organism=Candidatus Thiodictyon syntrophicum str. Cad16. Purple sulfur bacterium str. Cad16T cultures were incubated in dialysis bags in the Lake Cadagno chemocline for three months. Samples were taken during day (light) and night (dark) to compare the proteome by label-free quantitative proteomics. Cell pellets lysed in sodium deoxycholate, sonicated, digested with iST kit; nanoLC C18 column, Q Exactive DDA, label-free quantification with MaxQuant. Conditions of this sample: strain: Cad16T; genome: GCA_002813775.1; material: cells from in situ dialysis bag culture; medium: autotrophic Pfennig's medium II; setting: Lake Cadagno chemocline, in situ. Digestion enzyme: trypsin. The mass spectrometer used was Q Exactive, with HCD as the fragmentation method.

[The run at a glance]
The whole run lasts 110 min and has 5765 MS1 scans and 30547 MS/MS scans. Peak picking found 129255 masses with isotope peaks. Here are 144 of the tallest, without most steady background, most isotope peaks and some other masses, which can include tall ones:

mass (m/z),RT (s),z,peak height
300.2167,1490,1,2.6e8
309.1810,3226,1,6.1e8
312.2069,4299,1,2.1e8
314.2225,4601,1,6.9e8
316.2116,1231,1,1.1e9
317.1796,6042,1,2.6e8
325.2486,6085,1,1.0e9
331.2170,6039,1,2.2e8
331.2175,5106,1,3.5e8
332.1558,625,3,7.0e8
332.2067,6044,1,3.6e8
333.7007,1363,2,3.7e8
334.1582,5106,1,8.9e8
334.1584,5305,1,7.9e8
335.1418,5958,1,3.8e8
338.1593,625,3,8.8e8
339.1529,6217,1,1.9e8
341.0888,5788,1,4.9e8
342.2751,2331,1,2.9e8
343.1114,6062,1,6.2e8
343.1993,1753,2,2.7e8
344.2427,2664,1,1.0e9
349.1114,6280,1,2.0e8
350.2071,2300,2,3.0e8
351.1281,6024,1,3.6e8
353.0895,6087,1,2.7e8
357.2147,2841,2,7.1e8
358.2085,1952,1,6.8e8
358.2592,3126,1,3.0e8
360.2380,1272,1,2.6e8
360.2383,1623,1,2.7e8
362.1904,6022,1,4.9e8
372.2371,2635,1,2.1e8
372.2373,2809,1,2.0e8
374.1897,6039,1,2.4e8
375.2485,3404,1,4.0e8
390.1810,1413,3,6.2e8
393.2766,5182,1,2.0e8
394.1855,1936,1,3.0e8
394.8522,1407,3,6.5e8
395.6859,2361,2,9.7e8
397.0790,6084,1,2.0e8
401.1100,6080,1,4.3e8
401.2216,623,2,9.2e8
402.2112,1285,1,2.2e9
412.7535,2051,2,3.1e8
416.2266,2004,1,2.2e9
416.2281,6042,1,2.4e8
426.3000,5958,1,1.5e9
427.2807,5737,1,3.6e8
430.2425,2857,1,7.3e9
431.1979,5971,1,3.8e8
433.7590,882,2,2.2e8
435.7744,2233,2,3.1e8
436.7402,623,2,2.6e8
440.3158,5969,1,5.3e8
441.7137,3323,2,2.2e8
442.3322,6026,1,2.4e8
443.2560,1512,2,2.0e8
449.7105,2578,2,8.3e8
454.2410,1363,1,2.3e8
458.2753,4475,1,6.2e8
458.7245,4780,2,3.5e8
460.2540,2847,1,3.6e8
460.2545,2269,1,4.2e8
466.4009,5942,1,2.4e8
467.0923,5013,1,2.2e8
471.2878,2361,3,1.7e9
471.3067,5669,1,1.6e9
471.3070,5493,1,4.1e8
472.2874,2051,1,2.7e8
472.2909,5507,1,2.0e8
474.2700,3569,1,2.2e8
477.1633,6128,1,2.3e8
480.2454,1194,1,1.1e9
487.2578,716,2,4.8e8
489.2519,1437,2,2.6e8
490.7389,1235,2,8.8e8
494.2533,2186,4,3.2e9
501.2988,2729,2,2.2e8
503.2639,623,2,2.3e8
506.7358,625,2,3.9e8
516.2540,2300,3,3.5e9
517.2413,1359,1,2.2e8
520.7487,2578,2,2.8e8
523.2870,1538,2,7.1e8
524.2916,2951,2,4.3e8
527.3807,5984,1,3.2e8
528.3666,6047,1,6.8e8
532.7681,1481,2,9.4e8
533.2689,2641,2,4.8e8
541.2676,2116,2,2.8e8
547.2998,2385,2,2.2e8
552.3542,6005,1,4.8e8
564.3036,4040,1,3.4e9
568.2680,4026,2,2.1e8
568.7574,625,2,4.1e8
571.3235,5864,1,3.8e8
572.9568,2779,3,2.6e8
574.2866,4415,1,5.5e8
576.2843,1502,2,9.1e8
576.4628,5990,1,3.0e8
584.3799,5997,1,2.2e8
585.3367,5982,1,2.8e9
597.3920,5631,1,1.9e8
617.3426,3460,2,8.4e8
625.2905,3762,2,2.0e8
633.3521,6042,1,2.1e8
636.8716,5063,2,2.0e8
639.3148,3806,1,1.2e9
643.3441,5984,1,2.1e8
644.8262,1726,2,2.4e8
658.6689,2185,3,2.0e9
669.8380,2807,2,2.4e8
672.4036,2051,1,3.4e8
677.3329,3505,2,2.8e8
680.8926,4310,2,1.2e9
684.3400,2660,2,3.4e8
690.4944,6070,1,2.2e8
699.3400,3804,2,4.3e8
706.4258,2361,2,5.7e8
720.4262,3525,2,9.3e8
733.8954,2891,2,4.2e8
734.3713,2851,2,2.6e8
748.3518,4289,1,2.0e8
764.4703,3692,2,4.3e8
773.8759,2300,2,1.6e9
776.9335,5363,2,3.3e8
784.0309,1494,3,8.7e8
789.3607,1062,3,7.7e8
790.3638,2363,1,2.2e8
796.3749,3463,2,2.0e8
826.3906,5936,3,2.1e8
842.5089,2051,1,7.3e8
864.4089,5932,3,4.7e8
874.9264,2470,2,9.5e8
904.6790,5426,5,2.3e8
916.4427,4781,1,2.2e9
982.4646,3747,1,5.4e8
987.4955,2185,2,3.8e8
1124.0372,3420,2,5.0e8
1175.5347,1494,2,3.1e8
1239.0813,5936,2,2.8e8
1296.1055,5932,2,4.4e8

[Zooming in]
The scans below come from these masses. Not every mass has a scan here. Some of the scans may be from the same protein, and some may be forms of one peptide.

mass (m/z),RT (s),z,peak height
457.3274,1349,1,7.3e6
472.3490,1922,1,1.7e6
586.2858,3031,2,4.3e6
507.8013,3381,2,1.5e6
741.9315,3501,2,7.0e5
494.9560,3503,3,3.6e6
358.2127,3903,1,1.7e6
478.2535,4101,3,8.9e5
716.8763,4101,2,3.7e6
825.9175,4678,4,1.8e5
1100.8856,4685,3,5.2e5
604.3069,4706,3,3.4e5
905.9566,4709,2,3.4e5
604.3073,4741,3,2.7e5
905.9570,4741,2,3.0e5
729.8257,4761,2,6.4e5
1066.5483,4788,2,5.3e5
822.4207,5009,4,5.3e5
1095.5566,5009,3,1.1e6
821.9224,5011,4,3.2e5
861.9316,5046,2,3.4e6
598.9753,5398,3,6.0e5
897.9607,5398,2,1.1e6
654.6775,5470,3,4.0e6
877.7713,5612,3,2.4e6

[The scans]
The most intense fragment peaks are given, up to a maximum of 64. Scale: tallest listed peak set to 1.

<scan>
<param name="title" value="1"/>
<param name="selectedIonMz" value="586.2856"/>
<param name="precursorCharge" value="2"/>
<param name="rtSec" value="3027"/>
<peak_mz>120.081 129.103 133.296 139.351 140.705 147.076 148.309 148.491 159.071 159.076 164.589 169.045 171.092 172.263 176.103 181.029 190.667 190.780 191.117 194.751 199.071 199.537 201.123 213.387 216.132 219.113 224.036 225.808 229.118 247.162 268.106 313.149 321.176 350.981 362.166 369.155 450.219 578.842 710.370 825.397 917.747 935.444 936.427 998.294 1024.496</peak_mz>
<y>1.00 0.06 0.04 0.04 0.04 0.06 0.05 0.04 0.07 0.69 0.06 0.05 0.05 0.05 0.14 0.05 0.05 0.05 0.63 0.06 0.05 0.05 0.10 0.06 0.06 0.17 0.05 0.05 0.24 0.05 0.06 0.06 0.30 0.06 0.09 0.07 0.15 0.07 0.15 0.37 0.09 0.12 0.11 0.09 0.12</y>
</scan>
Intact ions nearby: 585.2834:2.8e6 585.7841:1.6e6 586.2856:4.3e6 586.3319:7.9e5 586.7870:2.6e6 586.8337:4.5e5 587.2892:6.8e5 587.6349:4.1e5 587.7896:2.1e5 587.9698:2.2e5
Assignment: FAQDFLESSK
Reliability: 0.99
Competing matches: nothing close
Peak assignments: 120.081: immonium F, 129.103: y(1)-H2O, 191.117: a(2), 216.132: y(2)-H2O, 219.113: b(2), 321.176: y(3), 450.219: y(4), 710.370: y(6), 825.397: y(7), 935.444: y(8)-H2O, 936.427: y(8)-NH3, 1024.496: y(9)

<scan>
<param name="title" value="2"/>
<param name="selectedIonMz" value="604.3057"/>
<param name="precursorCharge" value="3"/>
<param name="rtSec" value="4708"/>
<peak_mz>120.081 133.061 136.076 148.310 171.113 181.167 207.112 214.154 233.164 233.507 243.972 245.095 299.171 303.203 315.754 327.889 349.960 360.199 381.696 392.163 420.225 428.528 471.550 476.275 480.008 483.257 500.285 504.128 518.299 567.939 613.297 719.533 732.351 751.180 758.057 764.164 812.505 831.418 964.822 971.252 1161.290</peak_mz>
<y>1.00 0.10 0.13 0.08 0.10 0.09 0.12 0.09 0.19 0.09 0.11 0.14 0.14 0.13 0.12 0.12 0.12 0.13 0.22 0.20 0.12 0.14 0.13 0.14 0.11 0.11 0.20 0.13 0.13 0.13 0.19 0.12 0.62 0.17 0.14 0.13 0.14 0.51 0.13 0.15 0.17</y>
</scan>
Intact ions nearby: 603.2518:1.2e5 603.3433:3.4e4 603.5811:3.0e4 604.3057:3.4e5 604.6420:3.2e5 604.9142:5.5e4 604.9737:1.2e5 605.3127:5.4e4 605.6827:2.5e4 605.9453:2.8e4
Assignment: QIYIPM(ox)FAVAQDDGVK
Reliability: 0.90
Competing matches: nothing close
Peak assignments: 120.081: immonium F, 136.076: immonium Y, 214.154: a(2), 299.171: int. VAQ, 303.203: y(3), 392.163: int. PM(ox)F, 500.285: b(4)-H2O, 518.299: b(4), 732.351: y(7), 831.418: y(8)

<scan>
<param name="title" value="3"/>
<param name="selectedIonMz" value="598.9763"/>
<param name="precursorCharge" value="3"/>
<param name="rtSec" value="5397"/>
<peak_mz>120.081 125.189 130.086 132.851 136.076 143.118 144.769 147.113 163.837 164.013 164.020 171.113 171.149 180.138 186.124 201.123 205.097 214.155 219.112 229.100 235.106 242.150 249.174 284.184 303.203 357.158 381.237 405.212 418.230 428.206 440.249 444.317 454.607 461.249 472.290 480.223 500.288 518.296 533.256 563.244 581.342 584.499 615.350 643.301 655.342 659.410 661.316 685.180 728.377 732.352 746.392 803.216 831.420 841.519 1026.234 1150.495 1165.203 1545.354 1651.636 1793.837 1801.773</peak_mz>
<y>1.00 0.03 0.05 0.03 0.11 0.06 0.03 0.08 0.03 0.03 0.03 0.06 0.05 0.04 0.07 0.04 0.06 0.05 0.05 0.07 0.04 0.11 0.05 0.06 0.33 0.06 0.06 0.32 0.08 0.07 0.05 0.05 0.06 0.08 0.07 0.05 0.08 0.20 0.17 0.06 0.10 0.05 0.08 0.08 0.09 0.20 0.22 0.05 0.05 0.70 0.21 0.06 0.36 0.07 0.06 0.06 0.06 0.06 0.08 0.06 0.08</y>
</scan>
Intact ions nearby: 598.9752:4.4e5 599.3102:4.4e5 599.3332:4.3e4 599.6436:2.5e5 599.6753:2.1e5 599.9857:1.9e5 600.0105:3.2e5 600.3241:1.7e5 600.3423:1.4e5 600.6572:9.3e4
Against scan 2, the neutral mass is about 15.99 Da lighter. The peaks in common include scan 2's b(4), y(3), y(7) and y(8).
Assignment: QIYIPMFAVAQDDGVK
Reliability: 0.99
Competing matches: nothing close
Peak assignments: 120.081: immonium F, 130.086: y(1)-NH3, 136.076: immonium Y, 143.118: int. AV-CO, 147.113: y(1), 171.113: int. AV, 214.155: a(2), 219.112: int. FA, 229.100: int. PM, 242.150: b(2), 303.203: y(3), 405.212: b(3), 418.230: y(4), 500.288: b(4)-H2O, 518.296: b(4), 533.256: y(5), 615.350: b(5), 643.301: y(6)-H2O, 661.316: y(6), 728.377: b(6)-H2O, 732.352: y(7), 746.392: b(6), 831.420: y(8)

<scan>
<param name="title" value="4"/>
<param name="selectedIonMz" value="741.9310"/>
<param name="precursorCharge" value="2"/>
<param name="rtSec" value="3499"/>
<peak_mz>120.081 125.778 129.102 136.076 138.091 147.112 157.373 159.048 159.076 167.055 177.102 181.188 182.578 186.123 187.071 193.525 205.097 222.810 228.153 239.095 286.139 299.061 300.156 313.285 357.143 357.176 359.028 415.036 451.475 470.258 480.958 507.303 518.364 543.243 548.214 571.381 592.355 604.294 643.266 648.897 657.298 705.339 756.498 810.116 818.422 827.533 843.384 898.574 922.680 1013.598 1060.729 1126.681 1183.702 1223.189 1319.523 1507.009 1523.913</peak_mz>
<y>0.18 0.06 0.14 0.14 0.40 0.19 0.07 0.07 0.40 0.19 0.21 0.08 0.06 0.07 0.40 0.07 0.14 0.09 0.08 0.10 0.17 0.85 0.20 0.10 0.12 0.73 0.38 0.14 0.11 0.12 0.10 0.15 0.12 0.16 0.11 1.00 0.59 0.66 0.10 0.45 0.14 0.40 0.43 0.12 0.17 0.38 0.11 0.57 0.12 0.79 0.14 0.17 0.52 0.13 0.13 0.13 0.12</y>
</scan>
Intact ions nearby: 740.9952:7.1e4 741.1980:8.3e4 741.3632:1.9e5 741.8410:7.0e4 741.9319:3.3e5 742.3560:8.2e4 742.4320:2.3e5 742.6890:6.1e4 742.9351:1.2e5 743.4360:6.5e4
Assignment: DALGLDAAGKPITLK
Reliability: 0.99
Competing matches: nothing close
Peak assignments: 129.102: y(1)-H2O, 147.112: y(1), 159.076: a(2), 186.123: int. GK, 187.071: b(2), 286.139: int. GLD, 300.156: b(3), 357.176: b(4), 470.258: b(5), 507.303: y(10)++, 571.381: y(5), 592.355: y(12)++, 648.897: y(13)++, 756.498: y(7), 827.533: y(8), 898.574: y(9), 1013.598: y(10), 1126.681: y(11), 1183.702: y(12)

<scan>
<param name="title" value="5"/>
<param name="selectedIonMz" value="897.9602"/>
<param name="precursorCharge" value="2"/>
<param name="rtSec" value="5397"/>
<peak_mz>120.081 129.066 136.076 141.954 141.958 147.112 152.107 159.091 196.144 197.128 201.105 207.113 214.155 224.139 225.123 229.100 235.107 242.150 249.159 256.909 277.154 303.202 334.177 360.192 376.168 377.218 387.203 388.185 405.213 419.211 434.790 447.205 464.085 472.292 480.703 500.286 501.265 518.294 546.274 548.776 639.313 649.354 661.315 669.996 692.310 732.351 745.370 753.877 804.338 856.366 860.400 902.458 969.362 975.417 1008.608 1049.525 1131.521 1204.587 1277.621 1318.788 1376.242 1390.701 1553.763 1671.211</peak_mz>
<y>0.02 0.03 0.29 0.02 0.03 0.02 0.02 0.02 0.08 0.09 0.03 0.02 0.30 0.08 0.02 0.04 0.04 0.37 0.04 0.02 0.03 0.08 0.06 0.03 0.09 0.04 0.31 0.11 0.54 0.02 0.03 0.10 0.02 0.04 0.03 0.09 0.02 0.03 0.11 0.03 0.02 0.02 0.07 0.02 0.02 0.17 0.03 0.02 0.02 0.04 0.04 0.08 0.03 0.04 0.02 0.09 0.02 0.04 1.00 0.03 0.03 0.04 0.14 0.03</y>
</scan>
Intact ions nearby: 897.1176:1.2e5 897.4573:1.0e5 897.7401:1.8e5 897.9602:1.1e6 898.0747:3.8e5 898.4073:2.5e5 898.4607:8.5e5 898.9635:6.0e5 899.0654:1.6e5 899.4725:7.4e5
The same neutral mass as scan 3, at another charge and at about the same time. Recurring here: that scan's b(2), b(3), b(4), y(1), y(3), y(6) and y(7).
Assignment: QIYIPMFAVAQDDGVK
Reliability: 0.99
Competing matches: nothing close
Peak assignments: 120.081: immonium F, 136.076: immonium Y, 147.112: y(1), 201.105: int. PM-CO, 214.155: a(2), 224.139: b(2)-H2O, 225.123: b(2)-NH3, 229.100: int. PM, 242.150: b(2), 249.159: int. IY-CO, 277.154: int. IY, 303.202: y(3), 376.168: int. PMF, 377.218: a(3), 387.203: b(3)-H2O, 388.185: b(3)-NH3, 405.213: b(3), 447.205: int. PMFA, 500.286: b(4)-H2O, 501.265: b(4)-NH3, 518.294: b(4), 546.274: int. PMFAV, 639.313: y(12)++, 661.315: y(6), 732.351: y(7), 902.458: y(9), 1049.525: y(10), 1277.621: y(12), 1390.701: y(13), 1553.763: y(14)

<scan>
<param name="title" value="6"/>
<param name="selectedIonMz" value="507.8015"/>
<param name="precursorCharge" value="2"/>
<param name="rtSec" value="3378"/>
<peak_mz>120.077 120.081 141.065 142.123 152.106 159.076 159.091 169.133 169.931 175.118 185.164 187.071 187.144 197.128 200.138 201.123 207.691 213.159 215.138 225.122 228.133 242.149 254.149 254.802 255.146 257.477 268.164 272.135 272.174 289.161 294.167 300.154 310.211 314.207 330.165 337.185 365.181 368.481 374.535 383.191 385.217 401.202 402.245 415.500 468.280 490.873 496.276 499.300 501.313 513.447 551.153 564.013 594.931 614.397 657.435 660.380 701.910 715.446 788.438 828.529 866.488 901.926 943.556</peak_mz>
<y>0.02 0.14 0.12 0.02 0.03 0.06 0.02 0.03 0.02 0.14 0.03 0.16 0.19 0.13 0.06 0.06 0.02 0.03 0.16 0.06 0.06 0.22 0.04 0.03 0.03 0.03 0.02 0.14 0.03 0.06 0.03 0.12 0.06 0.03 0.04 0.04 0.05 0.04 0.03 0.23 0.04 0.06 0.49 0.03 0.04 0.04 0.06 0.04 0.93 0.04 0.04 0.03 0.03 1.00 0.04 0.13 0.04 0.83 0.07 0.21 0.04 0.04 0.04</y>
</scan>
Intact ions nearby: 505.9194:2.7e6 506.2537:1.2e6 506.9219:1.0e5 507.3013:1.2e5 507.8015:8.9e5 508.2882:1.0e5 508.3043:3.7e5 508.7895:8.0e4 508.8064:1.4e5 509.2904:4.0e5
Assignment: ADLTLVINR
Reliability: 0.99
Competing matches: nothing close
Peak assignments: 159.076: a(2), 175.118: y(1), 185.164: int. LV-CO, 187.071: b(2), 187.144: int. LT-CO, 197.128: int. LT-H2O, 200.138: int. IN-CO, 213.159: int. LV, 215.138: int. LT, 228.133: int. IN, 272.135: y(2)-NH3, 289.161: y(2), 300.154: b(3), 314.207: int. TLV, 330.165: int. DLT, 383.191: b(4)-H2O, 385.217: y(3)-NH3, 401.202: b(4), 402.245: y(3), 496.276: b(5)-H2O, 501.313: y(4), 614.397: y(5), 715.446: y(6), 828.529: y(7), 943.556: y(8)

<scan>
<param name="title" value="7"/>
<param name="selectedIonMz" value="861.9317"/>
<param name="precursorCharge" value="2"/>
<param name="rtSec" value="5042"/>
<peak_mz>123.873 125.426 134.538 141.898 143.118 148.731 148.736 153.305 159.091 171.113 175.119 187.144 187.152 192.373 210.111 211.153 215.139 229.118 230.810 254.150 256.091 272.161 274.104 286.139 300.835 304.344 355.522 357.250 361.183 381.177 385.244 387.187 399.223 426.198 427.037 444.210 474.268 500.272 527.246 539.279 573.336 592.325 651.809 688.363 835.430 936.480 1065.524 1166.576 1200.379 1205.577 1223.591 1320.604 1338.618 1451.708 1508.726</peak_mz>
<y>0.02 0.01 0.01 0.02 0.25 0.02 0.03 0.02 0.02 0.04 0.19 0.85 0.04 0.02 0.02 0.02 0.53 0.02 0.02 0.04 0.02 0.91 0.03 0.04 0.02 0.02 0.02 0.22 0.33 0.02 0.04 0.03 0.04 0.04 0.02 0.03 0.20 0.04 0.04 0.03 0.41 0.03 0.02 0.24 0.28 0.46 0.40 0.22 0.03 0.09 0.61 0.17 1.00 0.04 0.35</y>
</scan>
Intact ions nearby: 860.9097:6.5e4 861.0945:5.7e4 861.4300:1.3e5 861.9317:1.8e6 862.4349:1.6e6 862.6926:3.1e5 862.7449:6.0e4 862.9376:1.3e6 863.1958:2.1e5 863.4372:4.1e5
Assignment: TLGIDGTETFDVLGER
Reliability: 0.99
Competing matches: nothing close
Peak assignments: 143.118: int. LG-CO, 171.113: int. LG, 175.119: y(1), 187.144: a(2), 215.139: b(2), 229.118: int. ID, 254.150: b(3)-H2O, 256.091: int. DGT-H2O, 272.161: b(3), 274.104: int. DGT, 286.139: int. GID, 357.250: a(4), 361.183: y(3), 385.244: b(4), 387.187: int. IDGT, 399.223: int. LGID, 474.268: y(4), 500.272: b(5), 539.279: b(6)-H2O, 573.336: y(5), 688.363: y(6), 835.430: y(7), 936.480: y(8), 1065.524: y(9), 1166.576: y(10), 1205.577: y(11)-H2O, 1223.591: y(11), 1320.604: y(12)-H2O, 1338.618: y(12), 1451.708: y(13), 1508.726: y(14)

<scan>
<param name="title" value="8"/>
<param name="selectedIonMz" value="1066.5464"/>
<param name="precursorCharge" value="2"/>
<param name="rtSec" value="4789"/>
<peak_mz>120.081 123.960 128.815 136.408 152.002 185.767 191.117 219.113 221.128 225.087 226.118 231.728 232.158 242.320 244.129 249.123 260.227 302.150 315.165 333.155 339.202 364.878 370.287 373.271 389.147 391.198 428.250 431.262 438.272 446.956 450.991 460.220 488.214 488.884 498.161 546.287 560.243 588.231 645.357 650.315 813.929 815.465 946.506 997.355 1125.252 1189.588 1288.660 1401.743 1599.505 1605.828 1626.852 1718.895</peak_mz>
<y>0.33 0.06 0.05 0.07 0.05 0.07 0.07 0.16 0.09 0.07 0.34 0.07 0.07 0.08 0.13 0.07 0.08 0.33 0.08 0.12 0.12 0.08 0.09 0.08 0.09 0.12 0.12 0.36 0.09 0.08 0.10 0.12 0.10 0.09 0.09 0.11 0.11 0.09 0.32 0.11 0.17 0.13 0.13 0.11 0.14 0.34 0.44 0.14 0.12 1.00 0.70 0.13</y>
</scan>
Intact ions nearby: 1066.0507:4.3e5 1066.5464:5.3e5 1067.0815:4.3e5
Assignment: ATFANPQLVNEMAVVDGQVK as its M+1 isotope
Reliability: 0.95
Competing matches: nothing close
Peak assignments: 120.081: immonium F, 191.117: int. FA-CO, 219.113: int. FA, 221.128: int. TF-CO, 226.118: int. PQ, 249.123: int. TF, 302.150: b(3)-H2O, 333.155: int. FAN, 339.202: int. PQL, 391.198: b(4), 431.262: y(4), 438.272: int. PQLV, 488.214: b(5)-NH3, 546.287: y(5), 645.357: y(6), 813.929: y(15)++, 815.465: y(8), 946.506: y(9), 1189.588: y(11), 1288.660: y(12), 1401.743: y(13), 1626.852: y(15)

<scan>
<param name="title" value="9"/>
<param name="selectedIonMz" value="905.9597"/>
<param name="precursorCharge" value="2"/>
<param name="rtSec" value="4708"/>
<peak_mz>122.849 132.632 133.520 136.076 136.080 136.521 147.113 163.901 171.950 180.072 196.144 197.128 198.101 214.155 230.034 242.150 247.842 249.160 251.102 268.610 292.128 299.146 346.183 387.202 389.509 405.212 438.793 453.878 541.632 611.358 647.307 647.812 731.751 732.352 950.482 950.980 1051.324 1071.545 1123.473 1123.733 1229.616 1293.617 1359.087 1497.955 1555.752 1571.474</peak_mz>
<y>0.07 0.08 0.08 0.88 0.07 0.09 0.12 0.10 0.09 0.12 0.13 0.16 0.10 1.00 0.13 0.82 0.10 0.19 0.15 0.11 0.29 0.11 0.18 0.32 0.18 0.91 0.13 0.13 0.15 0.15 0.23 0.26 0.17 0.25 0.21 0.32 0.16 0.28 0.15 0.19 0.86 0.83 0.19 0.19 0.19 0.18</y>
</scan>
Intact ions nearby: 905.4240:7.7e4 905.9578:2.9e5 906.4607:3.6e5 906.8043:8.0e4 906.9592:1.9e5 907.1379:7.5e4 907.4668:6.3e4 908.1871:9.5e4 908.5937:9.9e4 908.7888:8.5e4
Against scan 3, this peptide measures about 16.00 Da heavier. The peaks in common include scan 3's b(2), b(3), y(1) and y(7).
Assignment: QIYIPM(ox)FAVAQDDGVK
Reliability: 0.90
Competing matches: nothing close
Peak assignments: 136.076: immonium Y, 147.113: y(1), 214.155: a(2), 242.150: b(2), 387.202: b(3)-H2O, 405.212: b(3), 647.307: y(12)++, 647.812: y(12)++ iso1, 732.352: y(7), 1229.616: y(12)-CH4SO, 1293.617: y(12)

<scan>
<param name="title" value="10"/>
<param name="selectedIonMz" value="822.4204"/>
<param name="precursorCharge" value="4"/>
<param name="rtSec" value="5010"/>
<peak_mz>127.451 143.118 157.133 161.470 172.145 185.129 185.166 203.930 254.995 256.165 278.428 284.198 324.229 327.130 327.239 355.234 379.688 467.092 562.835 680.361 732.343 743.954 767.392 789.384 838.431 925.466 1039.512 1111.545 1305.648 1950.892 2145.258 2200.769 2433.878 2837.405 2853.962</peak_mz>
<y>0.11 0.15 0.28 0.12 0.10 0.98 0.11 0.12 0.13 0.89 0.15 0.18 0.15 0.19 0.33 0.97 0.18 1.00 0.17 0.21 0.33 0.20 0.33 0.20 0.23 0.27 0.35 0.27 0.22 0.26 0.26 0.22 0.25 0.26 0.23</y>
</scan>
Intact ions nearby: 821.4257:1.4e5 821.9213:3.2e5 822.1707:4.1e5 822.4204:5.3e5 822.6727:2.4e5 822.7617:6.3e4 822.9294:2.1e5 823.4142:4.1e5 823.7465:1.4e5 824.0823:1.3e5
Assignment: ALAVLPDNITTDHLSPSNAIMANSASGEYLAK as its M+2 isotope
Reliability: 0.85
Competing matches: nothing close
Peak assignments: 157.133: a(2), 185.129: b(2), 256.165: b(3), 284.198: int. LAV, 327.130: int. PDN, 327.239: a(4), 355.234: b(4), 680.361: y(6), 767.392: y(7), 838.431: y(8), 925.466: y(9), 1039.512: y(10)

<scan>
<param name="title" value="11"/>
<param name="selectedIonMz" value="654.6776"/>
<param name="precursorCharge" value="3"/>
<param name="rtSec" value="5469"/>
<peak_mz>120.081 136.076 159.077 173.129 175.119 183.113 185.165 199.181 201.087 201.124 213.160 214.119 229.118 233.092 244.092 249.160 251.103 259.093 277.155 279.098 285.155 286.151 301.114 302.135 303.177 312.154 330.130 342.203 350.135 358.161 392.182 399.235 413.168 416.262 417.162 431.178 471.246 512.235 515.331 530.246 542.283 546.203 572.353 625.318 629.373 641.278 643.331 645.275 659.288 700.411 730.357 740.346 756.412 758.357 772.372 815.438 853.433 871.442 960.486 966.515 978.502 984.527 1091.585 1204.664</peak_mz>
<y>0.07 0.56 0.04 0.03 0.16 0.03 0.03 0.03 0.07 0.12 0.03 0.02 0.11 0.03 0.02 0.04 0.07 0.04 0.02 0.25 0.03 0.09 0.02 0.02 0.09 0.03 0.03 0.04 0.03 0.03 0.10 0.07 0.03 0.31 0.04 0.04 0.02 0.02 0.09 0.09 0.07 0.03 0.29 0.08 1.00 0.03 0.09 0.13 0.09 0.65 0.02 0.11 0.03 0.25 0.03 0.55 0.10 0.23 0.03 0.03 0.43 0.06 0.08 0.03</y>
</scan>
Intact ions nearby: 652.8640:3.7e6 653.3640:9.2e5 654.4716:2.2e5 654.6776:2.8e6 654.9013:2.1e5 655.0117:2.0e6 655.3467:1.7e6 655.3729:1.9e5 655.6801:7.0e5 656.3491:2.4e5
Assignment: LDTAEEVLIYDAGGVLQR
Reliability: 0.99
Competing matches: nothing close
Peak assignments: 136.076: immonium Y, 175.119: y(1), 185.165: int. VL-CO, 201.087: int. AE, 201.124: a(2), 213.160: int. VL, 214.119: int. GGV, 229.118: b(2), 244.092: int. DAG, 249.160: int. IY-CO, 251.103: int. YD-CO, 259.093: int. EE, 277.155: int. IY, 279.098: int. YD, 285.155: int. AGGV, 286.151: y(2)-NH3, 301.114: int. DAGG, 302.135: int. TAE, 303.177: y(2), 312.154: b(3)-H2O, 330.130: int. AEE, 342.203: int. EVL, 350.135: int. YDA, 358.161: int. EEV, 392.182: int. IYD, 399.235: y(3)-NH3, 416.262: y(3), 417.162: int. DTAE, 431.178: int. TAEE, 471.246: int. EEVL, 512.235: b(5)-H2O, 515.331: y(4), 530.246: b(5), 572.353: y(5), 629.373: y(6), 641.278: b(6)-H2O, 659.288: b(6), 700.411: y(7), 730.357: a(7), 740.346: b(7)-H2O, 758.357: b(7), 815.438: y(8), 853.433: b(8)-H2O, 871.442: b(8), 960.486: y(9)-H2O, 966.515: b(9)-H2O, 978.502: y(9), 984.527: b(9), 1091.585: y(10), 1204.664: y(11)

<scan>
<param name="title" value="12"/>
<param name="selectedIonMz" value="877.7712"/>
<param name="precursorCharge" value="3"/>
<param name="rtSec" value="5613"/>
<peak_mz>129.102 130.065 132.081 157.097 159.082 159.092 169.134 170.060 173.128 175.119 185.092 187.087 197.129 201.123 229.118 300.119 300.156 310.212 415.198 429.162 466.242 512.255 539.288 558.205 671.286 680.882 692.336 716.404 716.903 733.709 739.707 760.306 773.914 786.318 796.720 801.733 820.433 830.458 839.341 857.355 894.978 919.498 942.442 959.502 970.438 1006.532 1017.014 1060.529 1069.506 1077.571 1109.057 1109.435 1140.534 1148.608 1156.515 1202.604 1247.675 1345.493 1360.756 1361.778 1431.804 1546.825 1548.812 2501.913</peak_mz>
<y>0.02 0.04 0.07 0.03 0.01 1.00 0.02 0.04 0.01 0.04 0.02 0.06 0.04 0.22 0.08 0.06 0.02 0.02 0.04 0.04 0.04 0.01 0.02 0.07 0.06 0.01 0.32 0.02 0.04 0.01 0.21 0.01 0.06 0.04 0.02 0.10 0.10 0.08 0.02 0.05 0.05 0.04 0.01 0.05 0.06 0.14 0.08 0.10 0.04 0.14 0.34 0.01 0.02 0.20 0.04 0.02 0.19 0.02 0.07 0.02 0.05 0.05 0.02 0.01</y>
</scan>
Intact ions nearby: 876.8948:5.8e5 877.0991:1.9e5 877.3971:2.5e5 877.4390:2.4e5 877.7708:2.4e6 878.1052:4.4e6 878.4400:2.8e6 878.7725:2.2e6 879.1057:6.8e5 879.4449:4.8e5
Assignment: DIWPSDEEIDAIVAASVKPEQYR
Reliability: 0.99
Competing matches: nothing close
Peak assignments: 157.097: int. PS-CO, 159.092: immonium W, 175.119: y(1), 185.092: int. PS, 201.123: a(2), 229.118: b(2), 300.119: int. PSD, 300.156: int. IDA, 415.198: b(3), 429.162: int. PSDE, 466.242: y(3), 512.255: b(4), 539.288: y(9)++, 558.205: int. PSDEE, 671.286: int. PSDEEI, 680.882: y(12)++, 692.336: y(5), 716.404: y(13)++, 739.707: y(20)+++, 773.914: y(14)++, 801.733: y(21)+++, 820.433: y(6), 830.458: y(15)++, 894.978: y(16)++, 919.498: y(7), 959.502: y(17)++, 1006.532: y(8), 1017.014: y(18)++, 1060.529: y(19)++, 1077.571: y(9), 1109.057: y(20)++, 1148.608: y(10), 1247.675: y(11), 1360.756: y(12), 1431.804: y(13), 1546.825: y(14)

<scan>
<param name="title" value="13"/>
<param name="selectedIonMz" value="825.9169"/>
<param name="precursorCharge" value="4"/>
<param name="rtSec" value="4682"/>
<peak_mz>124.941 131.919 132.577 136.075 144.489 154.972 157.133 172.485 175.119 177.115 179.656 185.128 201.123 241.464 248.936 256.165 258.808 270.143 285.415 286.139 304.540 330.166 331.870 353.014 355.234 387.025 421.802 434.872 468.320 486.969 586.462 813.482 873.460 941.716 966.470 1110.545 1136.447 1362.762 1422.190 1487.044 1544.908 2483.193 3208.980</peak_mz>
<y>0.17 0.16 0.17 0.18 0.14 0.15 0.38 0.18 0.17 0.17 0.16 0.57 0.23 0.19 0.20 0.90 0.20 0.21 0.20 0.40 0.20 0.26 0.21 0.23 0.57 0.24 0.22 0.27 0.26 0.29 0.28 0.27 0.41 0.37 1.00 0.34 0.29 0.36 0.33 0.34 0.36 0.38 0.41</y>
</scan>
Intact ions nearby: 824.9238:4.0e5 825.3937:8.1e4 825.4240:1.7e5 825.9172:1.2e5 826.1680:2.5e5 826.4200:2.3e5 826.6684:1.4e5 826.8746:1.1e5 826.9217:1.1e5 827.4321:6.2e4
Assignment: ALAVLPDNITTDHLSPSNAIM(ox)ANSASGEYLAK
Reliability: 0.60
Competing matches: nothing close
Peak assignments: 136.075: immonium Y, 157.133: a(2), 185.128: b(2), 201.123: y(2)-NH3, 256.165: b(3), 355.234: b(4), 468.320: b(5), 873.460: b(17)++, 1110.545: y(11)

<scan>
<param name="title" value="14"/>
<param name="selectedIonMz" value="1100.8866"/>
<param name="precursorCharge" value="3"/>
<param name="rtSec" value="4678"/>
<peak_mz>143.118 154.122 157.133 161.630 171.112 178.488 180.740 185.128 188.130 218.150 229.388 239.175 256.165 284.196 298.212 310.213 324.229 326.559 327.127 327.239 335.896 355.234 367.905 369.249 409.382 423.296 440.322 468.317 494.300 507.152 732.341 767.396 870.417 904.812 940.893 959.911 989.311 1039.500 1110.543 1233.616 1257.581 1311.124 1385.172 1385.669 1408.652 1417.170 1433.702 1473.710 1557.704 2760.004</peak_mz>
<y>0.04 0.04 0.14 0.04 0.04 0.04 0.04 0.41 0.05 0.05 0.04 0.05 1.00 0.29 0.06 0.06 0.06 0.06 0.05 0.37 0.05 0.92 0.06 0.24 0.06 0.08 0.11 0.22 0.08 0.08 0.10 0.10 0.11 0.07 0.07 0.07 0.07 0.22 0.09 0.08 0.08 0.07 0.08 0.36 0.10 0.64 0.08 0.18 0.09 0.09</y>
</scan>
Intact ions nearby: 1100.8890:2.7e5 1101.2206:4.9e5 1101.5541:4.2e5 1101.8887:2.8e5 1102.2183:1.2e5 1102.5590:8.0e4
Assignment: ALAVLPDNITTDHLSPSNAIM(ox)ANSASGEYLAK
Reliability: 0.90
Competing matches: nothing close
Peak assignments: 143.118: int. AV-CO, 157.133: a(2), 171.112: int. AV, 185.128: b(2), 218.150: y(2), 256.165: b(3), 284.196: int. LAV, 310.213: int. VLP, 327.127: int. PDN, 327.239: a(4), 355.234: b(4), 440.322: a(5), 468.317: b(5), 494.300: y(4), 767.396: y(7), 870.417: y(17)++, 1039.500: y(10), 1110.543: y(11), 1257.581: y(12), 1385.172: y(27)-CH4SO++, 1408.652: y(27)-NH3++, 1417.170: y(27)++, 1473.710: y(28)++

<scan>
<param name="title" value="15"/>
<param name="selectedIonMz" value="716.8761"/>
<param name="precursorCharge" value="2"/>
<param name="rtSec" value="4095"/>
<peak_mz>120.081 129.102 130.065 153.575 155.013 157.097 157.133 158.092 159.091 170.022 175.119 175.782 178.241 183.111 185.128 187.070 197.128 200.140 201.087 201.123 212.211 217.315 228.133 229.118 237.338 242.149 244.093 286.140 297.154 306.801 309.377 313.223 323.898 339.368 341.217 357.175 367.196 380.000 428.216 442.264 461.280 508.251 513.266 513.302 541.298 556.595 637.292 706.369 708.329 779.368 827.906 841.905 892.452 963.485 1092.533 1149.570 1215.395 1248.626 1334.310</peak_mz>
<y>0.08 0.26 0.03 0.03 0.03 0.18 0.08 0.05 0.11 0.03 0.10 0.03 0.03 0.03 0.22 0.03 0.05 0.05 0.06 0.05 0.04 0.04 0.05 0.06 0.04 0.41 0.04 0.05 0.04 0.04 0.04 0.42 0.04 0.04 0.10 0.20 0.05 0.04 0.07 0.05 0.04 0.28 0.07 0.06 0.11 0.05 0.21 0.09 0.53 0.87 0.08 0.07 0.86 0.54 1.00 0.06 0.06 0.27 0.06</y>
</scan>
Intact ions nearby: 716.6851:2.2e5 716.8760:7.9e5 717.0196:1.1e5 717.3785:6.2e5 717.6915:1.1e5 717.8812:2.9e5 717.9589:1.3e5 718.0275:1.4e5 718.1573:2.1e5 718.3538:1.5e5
Assignment: LAGVEAIAAEGFER
Reliability: 0.99
Competing matches: nothing close
Peak assignments: 120.081: immonium F, 129.102: int. GV-CO, 157.097: int. GV, 157.133: a(2), 158.092: y(1)-NH3, 175.119: y(1), 185.128: b(2), 187.070: int. EG, 201.087: int. EA, 201.123: int. VE-CO, 228.133: int. AGV, 229.118: int. VE, 242.149: b(3), 286.140: int. GVE, 313.223: a(4), 341.217: b(4), 357.175: int. AGVE, 508.251: y(4), 513.302: a(6), 541.298: b(6), 637.292: y(5), 708.329: y(6), 779.368: y(7), 892.452: y(8), 963.485: y(9), 1092.533: y(10), 1248.626: y(12)

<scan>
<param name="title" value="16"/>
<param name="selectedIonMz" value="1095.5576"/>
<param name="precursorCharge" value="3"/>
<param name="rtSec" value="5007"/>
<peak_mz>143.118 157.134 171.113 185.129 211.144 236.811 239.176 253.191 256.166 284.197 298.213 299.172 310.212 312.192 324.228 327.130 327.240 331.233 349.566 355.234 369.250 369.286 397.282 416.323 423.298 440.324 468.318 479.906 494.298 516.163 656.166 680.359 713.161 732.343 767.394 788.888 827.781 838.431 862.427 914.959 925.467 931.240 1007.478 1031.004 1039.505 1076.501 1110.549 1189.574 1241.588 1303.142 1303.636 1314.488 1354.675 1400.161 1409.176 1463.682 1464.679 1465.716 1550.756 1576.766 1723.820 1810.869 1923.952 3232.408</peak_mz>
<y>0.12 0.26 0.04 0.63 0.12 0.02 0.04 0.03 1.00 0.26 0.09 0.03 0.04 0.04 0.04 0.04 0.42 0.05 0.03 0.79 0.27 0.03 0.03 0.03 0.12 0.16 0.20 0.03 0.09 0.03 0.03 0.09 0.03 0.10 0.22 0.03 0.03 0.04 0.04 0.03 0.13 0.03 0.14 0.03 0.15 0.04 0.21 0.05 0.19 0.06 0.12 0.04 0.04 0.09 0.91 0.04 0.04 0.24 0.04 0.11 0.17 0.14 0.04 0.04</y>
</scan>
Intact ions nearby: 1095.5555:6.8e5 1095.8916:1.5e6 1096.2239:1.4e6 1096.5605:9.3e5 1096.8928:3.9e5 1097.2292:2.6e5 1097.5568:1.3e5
Against scan 14, this peptide measures about 15.99 Da lighter. Shared peaks include scan 14's b(2), b(3), b(4), b(5), y(4), y(7), y(10) and y(11). Shifted by that mass, divided by the ion's charge: that scan's y(12) to 1241.588, y(17)++ to 862.427, y(27)++ to 1409.176, y(28)++ to 1465.716.
Assignment: ALAVLPDNITTDHLSPSNAIMANSASGEYLAK
Reliability: 0.99
Competing matches: nothing close
Peak assignments: 143.118: int. AV-CO, 157.134: a(2), 171.113: int. AV, 185.129: b(2), 211.144: int. LP, 256.166: b(3), 284.197: int. LAV, 299.172: int. NAI, 310.212: int. VLP, 327.130: int. PDN, 327.240: a(4), 331.233: y(3), 355.234: b(4), 397.282: int. LAVL, 440.324: a(5), 468.318: b(5), 494.298: y(4), 680.359: y(6), 767.394: y(7), 838.431: y(8), 862.427: y(17)++, 925.467: y(9), 1031.004: y(20)++, 1039.505: y(10), 1110.549: y(11), 1189.574: y(23)++, 1241.588: y(12), 1303.142: b(26)++, 1303.636: b(26)++ iso1, 1354.675: y(13), 1400.161: y(27)-H2O++, 1409.176: y(27)++, 1465.716: y(28)++, 1550.756: y(30)++, 1723.820: y(17), 1810.869: y(18), 1923.952: y(19)

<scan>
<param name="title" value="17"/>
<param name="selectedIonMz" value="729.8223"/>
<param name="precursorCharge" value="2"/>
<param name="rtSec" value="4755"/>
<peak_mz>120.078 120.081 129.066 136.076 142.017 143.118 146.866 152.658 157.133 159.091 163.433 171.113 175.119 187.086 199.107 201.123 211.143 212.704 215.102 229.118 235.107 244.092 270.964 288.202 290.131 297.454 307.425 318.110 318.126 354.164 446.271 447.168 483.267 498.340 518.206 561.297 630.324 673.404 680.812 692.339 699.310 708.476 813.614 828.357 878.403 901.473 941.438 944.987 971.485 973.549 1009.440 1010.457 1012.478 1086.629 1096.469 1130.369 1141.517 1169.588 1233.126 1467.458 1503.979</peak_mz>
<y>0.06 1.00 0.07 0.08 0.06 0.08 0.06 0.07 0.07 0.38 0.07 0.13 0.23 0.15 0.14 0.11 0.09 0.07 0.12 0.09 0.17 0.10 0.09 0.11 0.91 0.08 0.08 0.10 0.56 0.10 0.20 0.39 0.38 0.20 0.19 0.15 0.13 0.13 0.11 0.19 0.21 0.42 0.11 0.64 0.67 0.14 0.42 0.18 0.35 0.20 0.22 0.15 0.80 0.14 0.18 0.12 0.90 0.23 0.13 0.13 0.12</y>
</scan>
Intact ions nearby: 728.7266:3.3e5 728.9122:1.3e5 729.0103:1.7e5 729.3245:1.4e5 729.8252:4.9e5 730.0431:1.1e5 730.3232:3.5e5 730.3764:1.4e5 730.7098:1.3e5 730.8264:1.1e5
Assignment: MWEAIETYMER
Reliability: 0.99
Competing matches: nothing close
Peak assignments: 136.076: immonium Y, 159.091: immonium W, 175.119: y(1), 290.131: a(2), 318.126: b(2), 447.168: b(3), 518.206: b(4), 699.310: y(5), 828.357: y(6), 941.438: y(7), 1012.478: y(8), 1141.517: y(9)

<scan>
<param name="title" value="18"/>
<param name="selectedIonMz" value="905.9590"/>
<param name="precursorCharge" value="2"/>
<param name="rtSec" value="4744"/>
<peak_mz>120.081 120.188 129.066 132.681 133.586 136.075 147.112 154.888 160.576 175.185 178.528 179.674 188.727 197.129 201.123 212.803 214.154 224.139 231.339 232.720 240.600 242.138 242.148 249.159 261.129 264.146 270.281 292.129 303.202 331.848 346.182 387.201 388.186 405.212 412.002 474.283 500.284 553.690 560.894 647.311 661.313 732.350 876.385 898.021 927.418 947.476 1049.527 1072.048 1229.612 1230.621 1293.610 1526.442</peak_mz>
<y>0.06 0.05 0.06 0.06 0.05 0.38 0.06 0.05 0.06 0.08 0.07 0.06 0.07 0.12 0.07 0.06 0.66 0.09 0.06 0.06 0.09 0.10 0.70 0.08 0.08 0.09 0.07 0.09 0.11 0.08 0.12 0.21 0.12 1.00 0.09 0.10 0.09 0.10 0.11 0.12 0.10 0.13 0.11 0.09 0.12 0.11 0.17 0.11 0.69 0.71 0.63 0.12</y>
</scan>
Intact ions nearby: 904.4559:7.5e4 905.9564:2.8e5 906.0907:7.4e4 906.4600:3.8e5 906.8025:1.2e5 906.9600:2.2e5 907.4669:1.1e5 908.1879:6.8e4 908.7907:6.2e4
The same precursor as scan 9. Recurring here: that scan's b(2), b(3), y(1), y(7), y(12) and y(12)++.
Assignment: QIYIPM(ox)FAVAQDDGVK
Reliability: 0.99
Competing matches: nothing close
Peak assignments: 120.081: immonium F, 136.075: immonium Y, 147.112: y(1), 214.154: a(2), 224.139: b(2)-H2O, 242.148: b(2), 303.202: y(3), 387.201: b(3)-H2O, 388.186: b(3)-NH3, 405.212: b(3), 500.284: b(4)-H2O, 647.311: y(12)++, 661.313: y(6), 732.350: y(7), 1049.527: y(10), 1229.612: y(12)-CH4SO, 1230.621: y(12)-CH4SO iso1, 1293.610: y(12)

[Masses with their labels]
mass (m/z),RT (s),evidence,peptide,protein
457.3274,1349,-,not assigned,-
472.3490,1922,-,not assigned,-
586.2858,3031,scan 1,FAQDFLESSK,aconitate hydratase (A0A2K8UGA2)
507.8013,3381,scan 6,ADLTLVINR,aconitate hydratase (A0A2K8UGA2)
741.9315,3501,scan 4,DALGLDAAGKPITLK,aconitate hydratase (A0A2K8UGA2)
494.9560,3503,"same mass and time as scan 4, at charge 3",DALGLDAAGKPITLK,aconitate hydratase (A0A2K8UGA2)
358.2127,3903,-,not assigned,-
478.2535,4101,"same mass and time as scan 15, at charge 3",LAGVEAIAAEGFER,aconitate hydratase (A0A2K8UGA2)
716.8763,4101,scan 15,LAGVEAIAAEGFER,aconitate hydratase (A0A2K8UGA2)
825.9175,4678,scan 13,ALAVLPDNITTDHLSPSNAIM(ox)ANSASGEYLAK (uncertain),"aconitate hydratase (A0A2K8UGA2), if the peptide is right"
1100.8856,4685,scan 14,ALAVLPDNITTDHLSPSNAIM(ox)ANSASGEYLAK,aconitate hydratase (A0A2K8UGA2)
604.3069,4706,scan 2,QIYIPM(ox)FAVAQDDGVK,aconitate hydratase (A0A2K8UGA2)
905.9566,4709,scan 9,QIYIPM(ox)FAVAQDDGVK,aconitate hydratase (A0A2K8UGA2)
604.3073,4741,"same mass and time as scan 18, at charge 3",QIYIPM(ox)FAVAQDDGVK,aconitate hydratase (A0A2K8UGA2)
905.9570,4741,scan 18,QIYIPM(ox)FAVAQDDGVK,aconitate hydratase (A0A2K8UGA2)
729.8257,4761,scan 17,MWEAIETYMER,aconitate hydratase (A0A2K8UGA2)
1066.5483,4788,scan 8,ATFANPQLVNEMAVVDGQVK as its M+1 isotope,aconitate hydratase (A0A2K8UGA2)
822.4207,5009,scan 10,ALAVLPDNITTDHLSPSNAIMANSASGEYLAK as its M+2 isotope,aconitate hydratase (A0A2K8UGA2)
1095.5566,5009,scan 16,ALAVLPDNITTDHLSPSNAIMANSASGEYLAK,aconitate hydratase (A0A2K8UGA2)
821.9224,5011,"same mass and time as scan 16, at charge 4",ALAVLPDNITTDHLSPSNAIMANSASGEYLAK,aconitate hydratase (A0A2K8UGA2)
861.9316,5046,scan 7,TLGIDGTETFDVLGER,aconitate hydratase (A0A2K8UGA2)
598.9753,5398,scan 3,QIYIPMFAVAQDDGVK,aconitate hydratase (A0A2K8UGA2)
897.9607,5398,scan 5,QIYIPMFAVAQDDGVK,aconitate hydratase (A0A2K8UGA2)
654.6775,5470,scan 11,LDTAEEVLIYDAGGVLQR,aconitate hydratase (A0A2K8UGA2)
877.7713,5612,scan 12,DIWPSDEEIDAIVAASVKPEQYR,aconitate hydratase (A0A2K8UGA2)

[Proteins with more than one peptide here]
- Scans 1, 2, 3, 4, 5, 6, 7, 8, 9, 10, 11, 12, 14, 15, 16, 17 and 18: 11 peptides of aconitate hydratase (THSYN_26575, A0A2K8UGA2, Candidatus Thiodictyon). These scans cover residues 542-595, 630-661, 685-704, 720-730, 757-770, 794-809, 813-821 and 835-862 of its 864 residues. Scan 13 may belong here too.